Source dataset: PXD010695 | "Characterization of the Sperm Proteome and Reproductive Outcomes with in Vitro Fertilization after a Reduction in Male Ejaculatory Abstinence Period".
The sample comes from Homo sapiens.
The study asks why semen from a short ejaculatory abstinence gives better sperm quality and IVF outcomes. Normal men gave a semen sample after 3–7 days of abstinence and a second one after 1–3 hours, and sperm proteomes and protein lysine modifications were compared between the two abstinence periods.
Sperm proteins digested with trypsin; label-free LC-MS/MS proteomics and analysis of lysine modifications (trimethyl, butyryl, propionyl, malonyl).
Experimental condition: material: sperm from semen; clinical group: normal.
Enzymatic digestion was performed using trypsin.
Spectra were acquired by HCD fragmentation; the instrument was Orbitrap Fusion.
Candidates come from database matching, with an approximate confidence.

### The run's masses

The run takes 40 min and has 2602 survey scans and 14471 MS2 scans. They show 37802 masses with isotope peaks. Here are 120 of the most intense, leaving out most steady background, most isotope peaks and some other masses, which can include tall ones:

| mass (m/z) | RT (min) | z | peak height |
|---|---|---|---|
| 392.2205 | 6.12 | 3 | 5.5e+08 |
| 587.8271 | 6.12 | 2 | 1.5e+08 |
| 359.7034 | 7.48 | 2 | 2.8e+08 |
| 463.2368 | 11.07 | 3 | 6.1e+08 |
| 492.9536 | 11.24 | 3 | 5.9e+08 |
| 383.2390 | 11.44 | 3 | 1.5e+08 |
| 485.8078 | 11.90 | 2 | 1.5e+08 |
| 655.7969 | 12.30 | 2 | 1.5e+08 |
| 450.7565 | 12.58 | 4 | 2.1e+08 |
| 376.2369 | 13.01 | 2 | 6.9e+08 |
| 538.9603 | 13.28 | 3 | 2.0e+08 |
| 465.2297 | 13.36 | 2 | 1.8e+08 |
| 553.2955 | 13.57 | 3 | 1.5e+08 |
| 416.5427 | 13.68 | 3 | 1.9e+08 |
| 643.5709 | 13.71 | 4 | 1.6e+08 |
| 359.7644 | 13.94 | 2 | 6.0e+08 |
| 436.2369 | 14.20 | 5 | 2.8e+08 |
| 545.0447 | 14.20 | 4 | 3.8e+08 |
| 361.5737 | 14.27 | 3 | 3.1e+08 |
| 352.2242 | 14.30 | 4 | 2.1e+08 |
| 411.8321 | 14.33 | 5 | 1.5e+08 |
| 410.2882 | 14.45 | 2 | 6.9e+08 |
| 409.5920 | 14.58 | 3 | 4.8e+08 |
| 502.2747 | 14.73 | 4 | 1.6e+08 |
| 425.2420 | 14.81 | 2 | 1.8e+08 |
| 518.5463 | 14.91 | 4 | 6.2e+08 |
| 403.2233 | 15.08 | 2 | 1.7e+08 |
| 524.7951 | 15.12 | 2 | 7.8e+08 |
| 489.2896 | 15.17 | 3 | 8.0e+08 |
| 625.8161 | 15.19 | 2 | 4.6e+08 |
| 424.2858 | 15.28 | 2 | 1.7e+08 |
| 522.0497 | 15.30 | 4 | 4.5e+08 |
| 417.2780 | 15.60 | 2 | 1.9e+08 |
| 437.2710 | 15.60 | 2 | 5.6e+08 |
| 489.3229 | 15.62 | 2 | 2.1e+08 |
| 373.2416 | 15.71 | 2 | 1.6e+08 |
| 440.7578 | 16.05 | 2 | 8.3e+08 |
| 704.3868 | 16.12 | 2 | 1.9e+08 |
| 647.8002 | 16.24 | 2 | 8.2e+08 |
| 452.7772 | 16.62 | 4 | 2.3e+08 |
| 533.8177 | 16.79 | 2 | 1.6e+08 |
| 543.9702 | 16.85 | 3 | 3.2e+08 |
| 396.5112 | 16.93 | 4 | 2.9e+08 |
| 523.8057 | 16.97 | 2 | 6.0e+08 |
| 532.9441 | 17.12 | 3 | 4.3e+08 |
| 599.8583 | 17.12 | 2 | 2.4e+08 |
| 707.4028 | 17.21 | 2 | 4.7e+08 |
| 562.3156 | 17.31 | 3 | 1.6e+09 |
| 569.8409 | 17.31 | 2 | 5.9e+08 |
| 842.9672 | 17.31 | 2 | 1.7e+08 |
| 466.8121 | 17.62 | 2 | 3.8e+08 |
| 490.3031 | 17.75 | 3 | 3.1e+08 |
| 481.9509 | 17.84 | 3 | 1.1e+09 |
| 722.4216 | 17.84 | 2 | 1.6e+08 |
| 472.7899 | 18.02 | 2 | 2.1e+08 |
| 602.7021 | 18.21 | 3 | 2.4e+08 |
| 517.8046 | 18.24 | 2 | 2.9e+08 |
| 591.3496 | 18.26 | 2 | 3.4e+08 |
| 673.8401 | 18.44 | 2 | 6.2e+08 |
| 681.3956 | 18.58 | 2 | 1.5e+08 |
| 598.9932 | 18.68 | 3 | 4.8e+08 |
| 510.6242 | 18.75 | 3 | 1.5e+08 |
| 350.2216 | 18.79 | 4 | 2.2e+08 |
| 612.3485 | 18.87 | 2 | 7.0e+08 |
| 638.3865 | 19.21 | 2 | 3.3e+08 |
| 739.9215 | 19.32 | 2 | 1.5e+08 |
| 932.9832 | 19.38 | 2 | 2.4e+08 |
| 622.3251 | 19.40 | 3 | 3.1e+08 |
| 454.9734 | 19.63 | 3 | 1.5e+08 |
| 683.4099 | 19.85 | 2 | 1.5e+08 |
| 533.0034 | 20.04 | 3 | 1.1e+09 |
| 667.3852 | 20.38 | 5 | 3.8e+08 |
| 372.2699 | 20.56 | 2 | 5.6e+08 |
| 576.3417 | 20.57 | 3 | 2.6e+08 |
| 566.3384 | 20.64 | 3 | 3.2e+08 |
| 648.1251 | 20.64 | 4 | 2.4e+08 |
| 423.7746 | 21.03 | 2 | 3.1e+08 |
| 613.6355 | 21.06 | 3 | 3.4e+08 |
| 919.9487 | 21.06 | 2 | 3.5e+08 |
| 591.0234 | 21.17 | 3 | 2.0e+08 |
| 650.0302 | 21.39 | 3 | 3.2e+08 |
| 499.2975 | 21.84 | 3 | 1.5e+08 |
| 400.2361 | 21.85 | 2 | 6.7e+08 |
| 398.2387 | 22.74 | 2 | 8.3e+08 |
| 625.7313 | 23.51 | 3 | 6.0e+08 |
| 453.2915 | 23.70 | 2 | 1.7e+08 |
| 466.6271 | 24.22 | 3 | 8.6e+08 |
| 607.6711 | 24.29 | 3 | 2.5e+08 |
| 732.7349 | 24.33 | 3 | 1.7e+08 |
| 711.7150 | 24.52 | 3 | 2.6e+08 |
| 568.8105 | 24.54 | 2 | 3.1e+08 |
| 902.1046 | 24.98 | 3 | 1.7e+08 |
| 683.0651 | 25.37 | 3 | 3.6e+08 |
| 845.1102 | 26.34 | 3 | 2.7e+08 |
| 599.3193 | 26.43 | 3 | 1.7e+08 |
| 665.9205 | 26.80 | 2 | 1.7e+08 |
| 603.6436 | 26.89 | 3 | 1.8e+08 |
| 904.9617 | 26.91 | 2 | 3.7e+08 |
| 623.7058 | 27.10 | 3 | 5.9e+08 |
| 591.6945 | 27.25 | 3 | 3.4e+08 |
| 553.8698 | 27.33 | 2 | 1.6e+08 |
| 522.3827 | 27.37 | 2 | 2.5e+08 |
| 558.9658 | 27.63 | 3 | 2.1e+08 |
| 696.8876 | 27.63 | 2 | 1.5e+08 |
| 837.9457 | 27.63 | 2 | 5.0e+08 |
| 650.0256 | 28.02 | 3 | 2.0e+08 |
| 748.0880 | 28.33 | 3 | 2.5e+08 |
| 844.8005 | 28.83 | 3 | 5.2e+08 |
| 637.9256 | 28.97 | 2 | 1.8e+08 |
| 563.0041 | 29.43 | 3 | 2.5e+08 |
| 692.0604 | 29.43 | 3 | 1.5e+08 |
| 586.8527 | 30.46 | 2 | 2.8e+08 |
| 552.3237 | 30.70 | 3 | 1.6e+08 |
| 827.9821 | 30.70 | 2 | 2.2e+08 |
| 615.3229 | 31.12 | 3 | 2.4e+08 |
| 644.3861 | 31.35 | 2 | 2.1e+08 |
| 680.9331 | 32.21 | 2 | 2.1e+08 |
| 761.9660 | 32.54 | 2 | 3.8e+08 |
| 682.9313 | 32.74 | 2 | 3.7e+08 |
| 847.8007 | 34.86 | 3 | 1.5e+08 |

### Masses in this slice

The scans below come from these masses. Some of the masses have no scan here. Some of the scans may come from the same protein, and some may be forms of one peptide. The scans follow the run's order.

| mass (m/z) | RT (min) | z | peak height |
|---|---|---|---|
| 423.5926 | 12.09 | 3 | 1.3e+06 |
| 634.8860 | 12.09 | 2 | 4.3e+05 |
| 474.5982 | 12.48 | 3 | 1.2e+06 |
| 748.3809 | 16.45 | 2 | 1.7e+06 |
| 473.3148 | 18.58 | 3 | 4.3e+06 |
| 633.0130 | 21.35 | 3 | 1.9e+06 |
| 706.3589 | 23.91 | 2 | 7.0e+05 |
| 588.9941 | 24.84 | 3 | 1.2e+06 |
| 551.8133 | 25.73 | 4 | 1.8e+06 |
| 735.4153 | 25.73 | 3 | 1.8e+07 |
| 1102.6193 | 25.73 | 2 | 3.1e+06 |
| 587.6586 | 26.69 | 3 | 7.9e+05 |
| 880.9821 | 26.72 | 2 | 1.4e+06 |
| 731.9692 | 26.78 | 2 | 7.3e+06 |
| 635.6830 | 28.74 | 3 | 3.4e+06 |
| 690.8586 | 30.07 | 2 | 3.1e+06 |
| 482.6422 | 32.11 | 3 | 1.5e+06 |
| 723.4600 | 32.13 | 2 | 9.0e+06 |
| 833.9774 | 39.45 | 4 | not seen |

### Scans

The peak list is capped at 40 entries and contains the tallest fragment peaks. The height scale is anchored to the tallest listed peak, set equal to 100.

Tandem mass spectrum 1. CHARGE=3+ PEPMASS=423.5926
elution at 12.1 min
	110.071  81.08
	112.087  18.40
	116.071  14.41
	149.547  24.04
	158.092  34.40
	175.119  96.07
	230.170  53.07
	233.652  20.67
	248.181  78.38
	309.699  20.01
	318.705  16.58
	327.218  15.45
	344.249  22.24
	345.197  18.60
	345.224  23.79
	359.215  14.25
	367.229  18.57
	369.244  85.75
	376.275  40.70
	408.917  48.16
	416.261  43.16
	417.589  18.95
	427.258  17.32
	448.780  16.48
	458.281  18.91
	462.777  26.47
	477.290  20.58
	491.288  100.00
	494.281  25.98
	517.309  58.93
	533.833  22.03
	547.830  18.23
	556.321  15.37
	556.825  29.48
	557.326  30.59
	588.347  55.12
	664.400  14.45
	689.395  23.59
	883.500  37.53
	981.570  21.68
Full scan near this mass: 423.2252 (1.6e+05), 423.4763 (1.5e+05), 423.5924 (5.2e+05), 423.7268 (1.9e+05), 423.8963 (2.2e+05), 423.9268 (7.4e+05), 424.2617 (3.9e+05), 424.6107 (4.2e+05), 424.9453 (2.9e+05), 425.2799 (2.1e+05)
Assignments: 112.087 (imm(R-NH3)) | 158.092 (y1-NH3) | 175.119 (y1) | 230.170 (intact tag) | 233.652 (b2-NH3 2+) | 345.197 (y7 2+) | 345.224 (y3) | 416.261 (y4) | 417.589 (prec-H2O 3+) | 427.258 (b6 2+) | 462.777 (b7 2+) | 491.288 (b8 2+) | 517.309 (y5) | 547.830 (b9 2+) | 588.347 (y6) | 664.400 (b4-NH3) | 689.395 (y7) | 883.500 (y9) | 981.570 (b8)
Peptide matches:
  [TMT6plex]-RPPTATAGLR | near certain
From: RNA-binding protein MEX3D (MEX3D, Q86XN8)

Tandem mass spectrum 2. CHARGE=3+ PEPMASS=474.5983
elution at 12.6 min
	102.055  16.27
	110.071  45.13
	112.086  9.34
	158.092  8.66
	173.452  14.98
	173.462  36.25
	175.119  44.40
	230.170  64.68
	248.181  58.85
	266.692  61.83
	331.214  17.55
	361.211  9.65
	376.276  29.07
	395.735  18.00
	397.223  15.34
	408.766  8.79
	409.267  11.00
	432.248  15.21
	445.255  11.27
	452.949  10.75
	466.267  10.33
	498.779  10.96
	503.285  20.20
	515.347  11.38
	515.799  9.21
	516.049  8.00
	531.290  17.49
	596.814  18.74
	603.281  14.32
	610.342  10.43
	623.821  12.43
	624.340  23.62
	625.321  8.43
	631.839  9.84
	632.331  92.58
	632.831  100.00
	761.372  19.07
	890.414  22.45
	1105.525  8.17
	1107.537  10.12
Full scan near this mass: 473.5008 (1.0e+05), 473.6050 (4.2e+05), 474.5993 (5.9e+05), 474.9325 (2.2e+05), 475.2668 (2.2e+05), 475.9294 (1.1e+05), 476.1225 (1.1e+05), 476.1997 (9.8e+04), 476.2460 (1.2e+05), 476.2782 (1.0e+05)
Assignments: 102.055 (imm(E)) | 112.086 (imm(R-NH3)) | 158.092 (y1-NH3) | 175.119 (y1) | 230.170 (intact tag) | 266.692 (y2 2+) | 331.214 (y3 2+) | 361.211 (b1) | 395.735 (y4 2+) | 432.248 (b2) | 503.285 (b3) | 515.347 (y2-NH3) | 531.290 (y7 2+) | 624.340 (b7 2+) | 632.331 (b4) | 761.372 (b5) | 890.414 (b6)
Peptide matches:
  [TMT6plex]-MAAEEEK[TMT6plex]R | near certain
From: Adenylosuccinate lyase (ADSL, P30566)

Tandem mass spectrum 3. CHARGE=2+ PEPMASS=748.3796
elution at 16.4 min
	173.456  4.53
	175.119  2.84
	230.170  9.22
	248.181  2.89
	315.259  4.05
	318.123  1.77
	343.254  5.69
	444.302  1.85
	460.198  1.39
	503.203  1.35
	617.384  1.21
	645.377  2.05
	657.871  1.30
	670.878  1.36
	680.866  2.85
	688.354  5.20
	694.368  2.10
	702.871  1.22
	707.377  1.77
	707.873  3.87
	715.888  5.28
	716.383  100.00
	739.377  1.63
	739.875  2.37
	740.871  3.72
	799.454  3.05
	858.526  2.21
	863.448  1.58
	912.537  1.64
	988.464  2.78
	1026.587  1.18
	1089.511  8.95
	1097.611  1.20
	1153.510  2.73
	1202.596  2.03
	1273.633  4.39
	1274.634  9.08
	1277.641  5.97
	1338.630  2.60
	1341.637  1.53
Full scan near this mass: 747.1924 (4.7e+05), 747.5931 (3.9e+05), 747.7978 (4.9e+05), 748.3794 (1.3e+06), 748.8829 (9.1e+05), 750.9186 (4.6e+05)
Assignments: 175.119 (y1) | 230.170 (intact tag) | 315.259 (a1) | 318.123 (y2-NH3) | 343.254 (b1) | 444.302 (b2) | 503.203 (y4-NH3) | 617.384 (a4) | 645.377 (b4) | 716.383 (prec-CH4SO 2+) | 739.377 (prec-H2O 2+) | 739.875 (prec-NH3 2+) | 799.454 (b6-CH4SO) | 863.448 (b6) | 912.537 (b7-CH4SO) | 988.464 (y9-CH4SO) | 1089.511 (y10-CH4SO) | 1097.611 (b9-CH4SO) | 1153.510 (y10)
Peptide matches:
  [TMT6plex]-ITSNAM[Oxidation]INAC[Carbamidomethyl]R | very likely
From: Oxysterol-binding protein 1 (OSBP, P22059) (or a close relative)

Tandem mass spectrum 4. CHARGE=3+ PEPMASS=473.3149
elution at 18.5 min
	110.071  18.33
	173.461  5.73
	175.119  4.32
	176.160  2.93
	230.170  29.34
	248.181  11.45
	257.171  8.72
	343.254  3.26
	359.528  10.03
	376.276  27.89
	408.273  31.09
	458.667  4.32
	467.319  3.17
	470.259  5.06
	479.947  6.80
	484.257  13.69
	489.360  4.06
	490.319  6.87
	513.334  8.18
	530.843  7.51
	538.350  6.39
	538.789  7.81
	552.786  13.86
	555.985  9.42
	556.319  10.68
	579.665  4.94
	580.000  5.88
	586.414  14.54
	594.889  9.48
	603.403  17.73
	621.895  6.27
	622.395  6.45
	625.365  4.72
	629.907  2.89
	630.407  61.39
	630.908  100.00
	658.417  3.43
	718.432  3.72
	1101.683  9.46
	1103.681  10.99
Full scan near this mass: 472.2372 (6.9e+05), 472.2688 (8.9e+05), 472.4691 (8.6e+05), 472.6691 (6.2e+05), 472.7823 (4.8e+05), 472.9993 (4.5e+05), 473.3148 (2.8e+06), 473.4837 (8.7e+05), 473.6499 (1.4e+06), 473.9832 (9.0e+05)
Assignments: 230.170 (intact tag) | 376.276 (y1) | 408.273 (b3 2+) | 490.319 (y3) | 603.403 (y4) | 718.432 (y5)
Peptide matches:
  [TMT6plex]-K[TMT6plex]LN[Deamidated]IGGK[TMT6plex] | very likely
From: Ras-related protein Rab-21 (RAB21, Q9UL25)

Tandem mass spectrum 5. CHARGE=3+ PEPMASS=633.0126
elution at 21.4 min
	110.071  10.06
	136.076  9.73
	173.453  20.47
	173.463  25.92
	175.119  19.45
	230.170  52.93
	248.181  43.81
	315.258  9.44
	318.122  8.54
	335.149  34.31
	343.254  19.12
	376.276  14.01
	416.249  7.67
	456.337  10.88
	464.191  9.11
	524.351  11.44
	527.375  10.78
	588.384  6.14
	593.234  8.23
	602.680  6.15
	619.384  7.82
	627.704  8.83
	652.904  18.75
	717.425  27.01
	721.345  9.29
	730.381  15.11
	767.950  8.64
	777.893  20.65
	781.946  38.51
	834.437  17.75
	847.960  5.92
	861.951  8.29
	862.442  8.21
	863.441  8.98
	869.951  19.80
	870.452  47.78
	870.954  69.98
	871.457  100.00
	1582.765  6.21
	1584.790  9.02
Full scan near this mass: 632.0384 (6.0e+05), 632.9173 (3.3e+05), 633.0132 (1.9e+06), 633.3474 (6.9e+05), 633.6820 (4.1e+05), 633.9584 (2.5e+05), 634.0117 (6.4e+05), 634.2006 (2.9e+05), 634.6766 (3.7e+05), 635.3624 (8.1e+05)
Assignments: 136.076 (imm(Y)) | 175.119 (y1) | 230.170 (intact tag) | 315.258 (a1) | 318.122 (y2-NH3) | 335.149 (y2) | 343.254 (b1) | 456.337 (b2) | 464.191 (y3) | 524.351 (b5 2+) | 527.375 (b3) | 588.384 (b6 2+) | 593.234 (y4) | 652.904 (b7 2+) | 717.425 (b8 2+) | 721.345 (y9 2+) | 777.893 (y10 2+) | 781.946 (b9 2+)
Peptide matches:
  [TMT6plex]-LLAYK[TMT6plex]QEEEC[Carbamidomethyl]R | near certain
From: Uncharacterized protein C10orf120 (C10orf120, Q5SQS8)

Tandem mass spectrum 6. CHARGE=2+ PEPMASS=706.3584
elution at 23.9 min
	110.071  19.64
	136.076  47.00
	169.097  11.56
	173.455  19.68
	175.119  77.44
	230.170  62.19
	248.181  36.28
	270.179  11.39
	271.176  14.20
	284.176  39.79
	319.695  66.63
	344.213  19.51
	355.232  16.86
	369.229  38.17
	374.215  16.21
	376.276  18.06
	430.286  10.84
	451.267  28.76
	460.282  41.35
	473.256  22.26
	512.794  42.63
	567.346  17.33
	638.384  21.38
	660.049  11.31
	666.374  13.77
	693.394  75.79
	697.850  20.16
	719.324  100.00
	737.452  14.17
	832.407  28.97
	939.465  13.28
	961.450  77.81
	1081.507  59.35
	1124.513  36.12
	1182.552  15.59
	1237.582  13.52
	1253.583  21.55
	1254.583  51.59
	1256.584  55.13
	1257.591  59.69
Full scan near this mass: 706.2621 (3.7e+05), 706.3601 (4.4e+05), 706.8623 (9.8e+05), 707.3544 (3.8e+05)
Assignments: 136.076 (imm(Y)) | 175.119 (y1) | 230.170 (intact tag) | 271.176 (y2-NH3) | 344.213 (b1) | 451.267 (y3) | 473.256 (b2) | 693.394 (y5) | 697.850 (prec-NH3 2+) | 719.324 (b4) | 832.407 (b5) | 939.465 (y7) | 961.450 (b6) | 1124.513 (b7)
Peptide matches:
  [TMT6plex]-NEMDIEYIR | near certain
From: Cilia- and flagella-associated protein 61 (CFAP61, Q8NHU2)

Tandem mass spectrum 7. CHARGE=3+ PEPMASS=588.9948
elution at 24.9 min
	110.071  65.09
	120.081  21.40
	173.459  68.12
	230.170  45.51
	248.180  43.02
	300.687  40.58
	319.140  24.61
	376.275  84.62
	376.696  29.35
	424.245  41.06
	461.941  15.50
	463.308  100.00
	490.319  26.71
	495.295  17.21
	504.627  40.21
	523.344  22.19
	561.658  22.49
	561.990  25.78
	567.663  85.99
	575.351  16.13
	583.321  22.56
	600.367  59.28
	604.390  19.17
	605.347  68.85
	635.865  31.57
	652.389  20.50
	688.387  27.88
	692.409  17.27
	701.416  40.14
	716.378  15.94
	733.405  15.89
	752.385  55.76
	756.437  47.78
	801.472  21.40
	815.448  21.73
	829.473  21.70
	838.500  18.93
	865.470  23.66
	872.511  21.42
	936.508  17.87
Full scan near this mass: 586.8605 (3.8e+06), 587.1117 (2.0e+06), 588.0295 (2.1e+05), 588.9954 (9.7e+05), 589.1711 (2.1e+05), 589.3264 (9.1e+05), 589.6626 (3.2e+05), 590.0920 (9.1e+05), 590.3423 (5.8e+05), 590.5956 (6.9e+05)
Assignments: 110.071 (imm(H)) | 120.081 (imm(F)) | 230.170 (intact tag) | 300.687 (y3 2+) | 376.275 (y1) | 463.308 (y2) | 567.663 (prec-CH4SO 3+) | 583.321 (prec-NH3 3+) | 600.367 (y3) | 605.347 (b3) | 688.387 (b4-CH4SO) | 701.416 (y4) | 752.385 (b4) | 801.472 (b5-CH4SO) | 829.473 (y5) | 865.470 (b5) | 872.511 (b6-CH4SO) | 936.508 (b6)
Peptide matches:
  [TMT6plex]-DFLM[Oxidation]LAQTHSK[TMT6plex] | near certain
From: Oxysterol-binding protein 1 (OSBP, P22059)

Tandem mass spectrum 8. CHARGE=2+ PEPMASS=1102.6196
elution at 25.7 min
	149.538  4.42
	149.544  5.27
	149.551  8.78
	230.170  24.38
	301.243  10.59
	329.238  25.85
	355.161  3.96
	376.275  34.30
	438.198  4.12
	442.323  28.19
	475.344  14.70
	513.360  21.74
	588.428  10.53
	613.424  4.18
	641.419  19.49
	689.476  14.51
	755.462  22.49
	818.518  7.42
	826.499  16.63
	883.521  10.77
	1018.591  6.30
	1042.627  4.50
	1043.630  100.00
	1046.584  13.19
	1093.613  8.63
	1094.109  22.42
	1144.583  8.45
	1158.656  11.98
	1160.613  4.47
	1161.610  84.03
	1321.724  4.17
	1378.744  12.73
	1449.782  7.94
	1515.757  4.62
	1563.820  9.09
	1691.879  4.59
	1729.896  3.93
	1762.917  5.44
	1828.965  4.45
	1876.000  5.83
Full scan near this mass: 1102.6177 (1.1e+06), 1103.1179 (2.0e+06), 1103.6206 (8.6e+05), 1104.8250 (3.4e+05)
Assignments: 230.170 (intact tag) | 301.243 (a1) | 329.238 (b1) | 355.161 (int. PQE) | 376.275 (y1) | 442.323 (b2) | 475.344 (y2) | 513.360 (b3) | 588.428 (y3) | 613.424 (a4) | 641.419 (b4) | 689.476 (y4) | 755.462 (b5) | 818.518 (y5) | 826.499 (b6) | 883.521 (b7) | 1018.591 (a8) | 1043.630 (y7) | 1046.584 (b8) | 1093.613 (prec-H2O 2+) | 1094.109 (prec-NH3 2+) | 1144.583 (b9-NH3) | 1158.656 (y8) | 1161.610 (b9) | 1321.724 (y9) | 1378.744 (y10) | 1449.782 (y11) | 1515.757 (b12) | 1563.820 (y12) | 1691.879 (y13) | 1729.896 (b14) | 1762.917 (y14) | 1828.965 (b15) | 1876.000 (y15)
Peptide matches:
  [TMT6plex]-VLAQNAGYDPQETLVK[TMT6plex] | near certain
From: T-complex protein 1 subunit zeta-2 (CCT6B, Q92526)

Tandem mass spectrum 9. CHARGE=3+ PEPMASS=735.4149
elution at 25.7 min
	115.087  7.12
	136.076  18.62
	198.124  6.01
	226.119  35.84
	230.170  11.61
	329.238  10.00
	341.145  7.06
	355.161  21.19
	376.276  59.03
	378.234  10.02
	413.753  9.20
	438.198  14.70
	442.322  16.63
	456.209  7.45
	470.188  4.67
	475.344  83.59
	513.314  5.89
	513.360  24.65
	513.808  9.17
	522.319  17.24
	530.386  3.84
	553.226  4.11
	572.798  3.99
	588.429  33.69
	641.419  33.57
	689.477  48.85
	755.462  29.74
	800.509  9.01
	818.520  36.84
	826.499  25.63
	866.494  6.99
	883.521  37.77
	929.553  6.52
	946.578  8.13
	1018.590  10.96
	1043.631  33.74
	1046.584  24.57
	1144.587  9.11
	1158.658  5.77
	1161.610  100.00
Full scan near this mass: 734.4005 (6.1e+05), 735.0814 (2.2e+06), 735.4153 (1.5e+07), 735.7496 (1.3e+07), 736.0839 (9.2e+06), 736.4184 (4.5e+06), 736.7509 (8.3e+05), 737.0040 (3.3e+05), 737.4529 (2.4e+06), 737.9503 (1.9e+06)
The same neutral mass as scan 8, in a different charge state and at about the same time. Recurring here: scan 8's b9, y1, y2, y3, y4, y5, y7 and y8.
Assignments: 136.076 (imm(Y)) | 198.124 (int. PQ-CO) | 226.119 (int. PQ) | 230.170 (intact tag) | 329.238 (b1) | 341.145 (int. DPQ) | 355.161 (int. PQE) | 376.276 (y1) | 442.322 (b2) | 456.209 (int. PQET) | 470.188 (int. DPQE) | 475.344 (y2) | 513.314 (y7-H2O 2+) | 513.360 (b3) | 513.808 (y7-NH3 2+) | 522.319 (y7 2+) | 588.429 (y3) | 641.419 (b4) | 689.477 (y4) | 755.462 (b5) | 800.509 (y5-H2O) | 818.520 (y5) | 826.499 (b6) | 866.494 (b7-NH3) | 883.521 (b7) | 929.553 (y6-NH3) | 946.578 (y6) | 1018.590 (a8) | 1043.631 (y7) | 1046.584 (b8) | 1144.587 (b9-NH3) | 1158.658 (y8) | 1161.610 (b9)
Peptide matches:
  [TMT6plex]-VLAQNAGYDPQETLVK[TMT6plex] | near certain
From: T-complex protein 1 subunit zeta-2 (CCT6B, Q92526)

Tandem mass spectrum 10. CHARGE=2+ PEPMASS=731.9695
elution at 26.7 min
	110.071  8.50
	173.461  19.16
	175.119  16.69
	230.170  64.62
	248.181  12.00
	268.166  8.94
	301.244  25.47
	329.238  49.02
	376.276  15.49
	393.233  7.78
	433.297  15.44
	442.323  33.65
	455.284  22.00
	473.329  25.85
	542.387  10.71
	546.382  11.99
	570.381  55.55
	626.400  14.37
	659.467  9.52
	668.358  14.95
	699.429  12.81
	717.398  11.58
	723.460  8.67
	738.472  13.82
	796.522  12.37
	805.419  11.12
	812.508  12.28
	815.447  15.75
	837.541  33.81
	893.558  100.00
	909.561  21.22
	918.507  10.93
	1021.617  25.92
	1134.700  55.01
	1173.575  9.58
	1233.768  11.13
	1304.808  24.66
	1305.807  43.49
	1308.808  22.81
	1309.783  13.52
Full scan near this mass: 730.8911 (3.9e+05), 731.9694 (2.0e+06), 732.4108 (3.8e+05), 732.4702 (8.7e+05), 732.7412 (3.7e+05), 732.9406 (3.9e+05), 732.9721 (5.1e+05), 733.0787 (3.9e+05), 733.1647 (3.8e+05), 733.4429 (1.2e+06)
Assignments: 175.119 (y1) | 230.170 (intact tag) | 268.166 (int. PAV) | 301.244 (a1) | 329.238 (b1) | 442.323 (b2) | 542.387 (a3) | 570.381 (b3) | 626.400 (y6) | 723.460 (prec-NH3 2+) | 738.472 (b5) | 837.541 (b6) | 893.558 (y9) | 1021.617 (y10) | 1134.700 (y11)
Peptide matches:
  [TMT6plex]-VLQPAVPVAALR | near certain
From: F-box/LRR-repeat protein 8 (FBXL8, Q96CD0)
Probable second peptide in the scan: [TMT6plex]-YFQHLLGK[TMT6plex] (2+), giving 376.276 (y1) | 433.297 (y2) | 546.382 (y3) | 659.467 (y4) | 668.358 (b3) | 796.522 (y5) | 805.419 (b4) | 918.507 (b5)

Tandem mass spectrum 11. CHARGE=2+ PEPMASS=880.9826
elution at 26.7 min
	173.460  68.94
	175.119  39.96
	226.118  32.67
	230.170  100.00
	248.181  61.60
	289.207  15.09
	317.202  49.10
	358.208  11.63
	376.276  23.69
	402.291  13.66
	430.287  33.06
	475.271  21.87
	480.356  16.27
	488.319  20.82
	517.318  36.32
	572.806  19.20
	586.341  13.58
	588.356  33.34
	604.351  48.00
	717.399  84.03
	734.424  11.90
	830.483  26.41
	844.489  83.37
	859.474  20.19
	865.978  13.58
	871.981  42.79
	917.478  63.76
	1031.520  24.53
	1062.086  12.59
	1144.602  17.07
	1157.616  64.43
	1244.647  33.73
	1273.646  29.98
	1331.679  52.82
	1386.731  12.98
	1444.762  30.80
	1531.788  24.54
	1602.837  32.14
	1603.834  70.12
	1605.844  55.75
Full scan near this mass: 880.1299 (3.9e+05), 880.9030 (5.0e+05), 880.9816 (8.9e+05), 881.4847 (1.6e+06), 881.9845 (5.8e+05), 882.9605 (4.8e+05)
Assignments: 175.119 (y1) | 230.170 (intact tag) | 289.207 (a1) | 317.202 (b1) | 358.208 (y3-NH3) | 402.291 (a2) | 430.287 (b2) | 488.319 (y4) | 517.318 (b3) | 586.341 (b4-H2O) | 604.351 (b4) | 844.489 (y7) | 871.981 (prec-H2O 2+) | 917.478 (b7) | 1031.520 (b8) | 1144.602 (b9) | 1157.616 (y10) | 1244.647 (y11) | 1273.646 (b10) | 1331.679 (y12) | 1386.731 (b11) | 1444.762 (y13)
Peptide matches:
  [TMT6plex]-SLSSPTDNLELSLR | near certain
From: ARF GTPase-activating protein GIT1 (GIT1, Q9Y2X7)

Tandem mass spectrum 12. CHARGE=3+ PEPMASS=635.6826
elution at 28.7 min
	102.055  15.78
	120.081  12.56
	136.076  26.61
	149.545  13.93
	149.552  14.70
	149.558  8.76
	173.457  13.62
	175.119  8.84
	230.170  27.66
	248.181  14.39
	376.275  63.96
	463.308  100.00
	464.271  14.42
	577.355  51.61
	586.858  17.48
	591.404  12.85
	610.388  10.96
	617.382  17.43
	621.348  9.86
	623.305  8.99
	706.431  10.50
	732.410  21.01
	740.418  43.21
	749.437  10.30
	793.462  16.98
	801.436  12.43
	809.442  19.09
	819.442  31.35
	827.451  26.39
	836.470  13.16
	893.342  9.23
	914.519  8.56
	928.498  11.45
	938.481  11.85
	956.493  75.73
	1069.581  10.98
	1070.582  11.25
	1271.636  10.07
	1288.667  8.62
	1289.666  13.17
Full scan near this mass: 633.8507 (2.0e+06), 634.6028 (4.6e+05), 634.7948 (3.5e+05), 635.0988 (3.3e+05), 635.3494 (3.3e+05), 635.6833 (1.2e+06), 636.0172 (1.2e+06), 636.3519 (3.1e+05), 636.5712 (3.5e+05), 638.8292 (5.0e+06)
Assignments: none made
Peptide matches: unassigned

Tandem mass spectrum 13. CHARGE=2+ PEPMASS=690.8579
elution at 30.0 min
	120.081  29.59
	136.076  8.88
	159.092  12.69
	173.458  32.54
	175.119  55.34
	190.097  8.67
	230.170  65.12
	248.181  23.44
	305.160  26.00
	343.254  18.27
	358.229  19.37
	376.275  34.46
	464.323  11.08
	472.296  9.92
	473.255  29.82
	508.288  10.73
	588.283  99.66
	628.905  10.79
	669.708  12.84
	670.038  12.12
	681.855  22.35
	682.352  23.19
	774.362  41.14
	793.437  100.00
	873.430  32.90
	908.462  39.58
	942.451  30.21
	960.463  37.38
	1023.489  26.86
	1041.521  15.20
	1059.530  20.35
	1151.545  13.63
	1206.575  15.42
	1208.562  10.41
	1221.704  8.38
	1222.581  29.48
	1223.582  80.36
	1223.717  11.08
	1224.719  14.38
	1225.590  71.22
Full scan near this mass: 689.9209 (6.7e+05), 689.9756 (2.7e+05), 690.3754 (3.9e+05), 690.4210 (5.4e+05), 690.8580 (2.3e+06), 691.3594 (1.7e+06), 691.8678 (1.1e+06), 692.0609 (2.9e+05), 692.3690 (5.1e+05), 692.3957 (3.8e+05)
Assignments: 120.081 (imm(F)) | 159.092 (imm(W)) | 175.119 (y1) | 230.170 (intact tag) | 305.160 (y2-NH3) | 358.229 (b1) | 473.255 (b2) | 508.288 (y4) | 588.283 (b3) | 681.855 (prec-H2O 2+) | 682.352 (prec-NH3 2+) | 774.362 (b4) | 793.437 (y6) | 873.430 (b5) | 908.462 (y7) | 942.451 (b6-H2O) | 960.463 (b6) | 1023.489 (y8) | 1041.521 (b7-H2O) | 1059.530 (b7)
Peptide matches:
  [TMT6plex]-QDDWVSVFR | near certain
From: Cilia- and flagella-associated protein 61 (CFAP61, Q8NHU2)

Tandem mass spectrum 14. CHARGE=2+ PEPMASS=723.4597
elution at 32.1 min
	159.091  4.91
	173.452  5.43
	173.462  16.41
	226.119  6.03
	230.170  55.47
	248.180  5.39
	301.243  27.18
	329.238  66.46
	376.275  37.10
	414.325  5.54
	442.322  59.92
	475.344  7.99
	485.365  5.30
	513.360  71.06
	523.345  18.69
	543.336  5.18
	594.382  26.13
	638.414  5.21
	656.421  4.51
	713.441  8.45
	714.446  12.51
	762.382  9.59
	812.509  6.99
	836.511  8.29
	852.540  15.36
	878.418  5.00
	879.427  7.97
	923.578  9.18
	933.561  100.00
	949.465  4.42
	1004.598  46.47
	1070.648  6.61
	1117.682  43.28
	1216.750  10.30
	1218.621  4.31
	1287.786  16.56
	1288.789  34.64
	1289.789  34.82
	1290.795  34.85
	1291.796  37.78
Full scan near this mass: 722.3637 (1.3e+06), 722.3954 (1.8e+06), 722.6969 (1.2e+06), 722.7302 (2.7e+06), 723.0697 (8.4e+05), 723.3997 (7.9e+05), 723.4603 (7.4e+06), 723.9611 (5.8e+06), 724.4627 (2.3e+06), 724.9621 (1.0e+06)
Assignments: 230.170 (intact tag) | 301.243 (a1) | 329.238 (b1) | 376.275 (y1) | 414.325 (a2) | 442.322 (b2) | 485.365 (a3) | 513.360 (b3) | 523.345 (y2) | 594.382 (y3) | 836.511 (y5) | 852.540 (b6) | 923.578 (b7) | 933.561 (y6) | 1004.598 (y7) | 1070.648 (b8) | 1117.682 (y8)
Peptide matches:
  [TMT6plex]-VIAPLEAFK[TMT6plex] | near certain
From: Uncharacterized protein C10orf120 (C10orf120, Q5SQS8)

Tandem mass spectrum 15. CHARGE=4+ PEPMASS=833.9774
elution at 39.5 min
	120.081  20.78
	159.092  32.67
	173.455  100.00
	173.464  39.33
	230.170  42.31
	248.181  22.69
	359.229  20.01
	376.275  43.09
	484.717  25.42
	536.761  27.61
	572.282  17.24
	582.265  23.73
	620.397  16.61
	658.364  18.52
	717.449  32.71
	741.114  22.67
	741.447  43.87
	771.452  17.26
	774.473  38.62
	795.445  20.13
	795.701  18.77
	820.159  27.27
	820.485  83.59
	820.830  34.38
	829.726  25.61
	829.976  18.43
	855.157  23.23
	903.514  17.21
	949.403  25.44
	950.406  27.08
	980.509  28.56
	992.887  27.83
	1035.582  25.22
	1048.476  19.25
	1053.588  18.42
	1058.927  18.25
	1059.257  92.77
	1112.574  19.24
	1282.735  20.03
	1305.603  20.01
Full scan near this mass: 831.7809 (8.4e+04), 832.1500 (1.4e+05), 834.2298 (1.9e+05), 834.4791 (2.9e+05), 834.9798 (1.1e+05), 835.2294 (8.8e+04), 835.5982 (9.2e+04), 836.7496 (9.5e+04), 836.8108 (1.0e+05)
Assignments: none made
Peptide matches: unknown

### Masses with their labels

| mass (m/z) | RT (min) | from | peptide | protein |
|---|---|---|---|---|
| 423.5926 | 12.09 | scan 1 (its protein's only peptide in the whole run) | [TMT6plex]-RPPTATAGLR | MEX3D (rests on one peptide) |
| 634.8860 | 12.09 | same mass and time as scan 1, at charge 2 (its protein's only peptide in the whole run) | [TMT6plex]-RPPTATAGLR | MEX3D (rests on one peptide) |
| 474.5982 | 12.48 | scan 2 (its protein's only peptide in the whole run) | [TMT6plex]-MAAEEEK[TMT6plex]R | ADSL (rests on one peptide) |
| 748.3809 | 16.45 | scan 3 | [TMT6plex]-ITSNAM[Oxidation]INAC[Carbamidomethyl]R | OSBP (or a close relative) |
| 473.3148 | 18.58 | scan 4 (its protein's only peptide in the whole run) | [TMT6plex]-K[TMT6plex]LN[Deamidated]IGGK[TMT6plex] | RAB21 (rests on one peptide) |
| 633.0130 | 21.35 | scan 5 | [TMT6plex]-LLAYK[TMT6plex]QEEEC[Carbamidomethyl]R | C10orf120 |
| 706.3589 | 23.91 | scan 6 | [TMT6plex]-NEMDIEYIR | CFAP61 |
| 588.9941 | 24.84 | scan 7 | [TMT6plex]-DFLM[Oxidation]LAQTHSK[TMT6plex] | OSBP |
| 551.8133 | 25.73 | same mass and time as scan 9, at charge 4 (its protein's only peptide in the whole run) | [TMT6plex]-VLAQNAGYDPQETLVK[TMT6plex] | CCT6B (rests on one peptide) |
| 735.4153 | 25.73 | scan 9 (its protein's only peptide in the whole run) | [TMT6plex]-VLAQNAGYDPQETLVK[TMT6plex] | CCT6B (rests on one peptide) |
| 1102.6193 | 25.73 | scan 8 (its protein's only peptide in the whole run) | [TMT6plex]-VLAQNAGYDPQETLVK[TMT6plex] | CCT6B (rests on one peptide) |
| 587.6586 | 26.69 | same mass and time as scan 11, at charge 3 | [TMT6plex]-SLSSPTDNLELSLR | GIT1 |
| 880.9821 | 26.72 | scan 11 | [TMT6plex]-SLSSPTDNLELSLR | GIT1 |
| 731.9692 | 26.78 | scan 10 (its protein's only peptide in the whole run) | [TMT6plex]-VLQPAVPVAALR | FBXL8 (rests on one peptide) |
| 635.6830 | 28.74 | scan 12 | unknown | - |
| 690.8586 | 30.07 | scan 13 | [TMT6plex]-QDDWVSVFR | CFAP61 |
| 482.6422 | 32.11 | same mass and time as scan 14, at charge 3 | [TMT6plex]-VIAPLEAFK[TMT6plex] | C10orf120 |
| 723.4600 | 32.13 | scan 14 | [TMT6plex]-VIAPLEAFK[TMT6plex] | C10orf120 |
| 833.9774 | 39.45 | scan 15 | unknown | - |

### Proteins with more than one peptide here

- Scans 3 and 7: 2 peptides of Oxysterol-binding protein 1 (OSBP, P22059). These scans cover residues 267-288 of its 807 residues. 1 of the peptides could also come from a close relative.
- Scans 5 and 14: 2 peptides of Uncharacterized protein C10orf120 (C10orf120, Q5SQS8). These scans cover residues 97-107 and 147-155 of its 335 residues.
- Scans 6 and 13: 2 peptides of Cilia- and flagella-associated protein 61 (CFAP61, Q8NHU2). These scans cover residues 81-89 and 528-536 of its 1237 residues.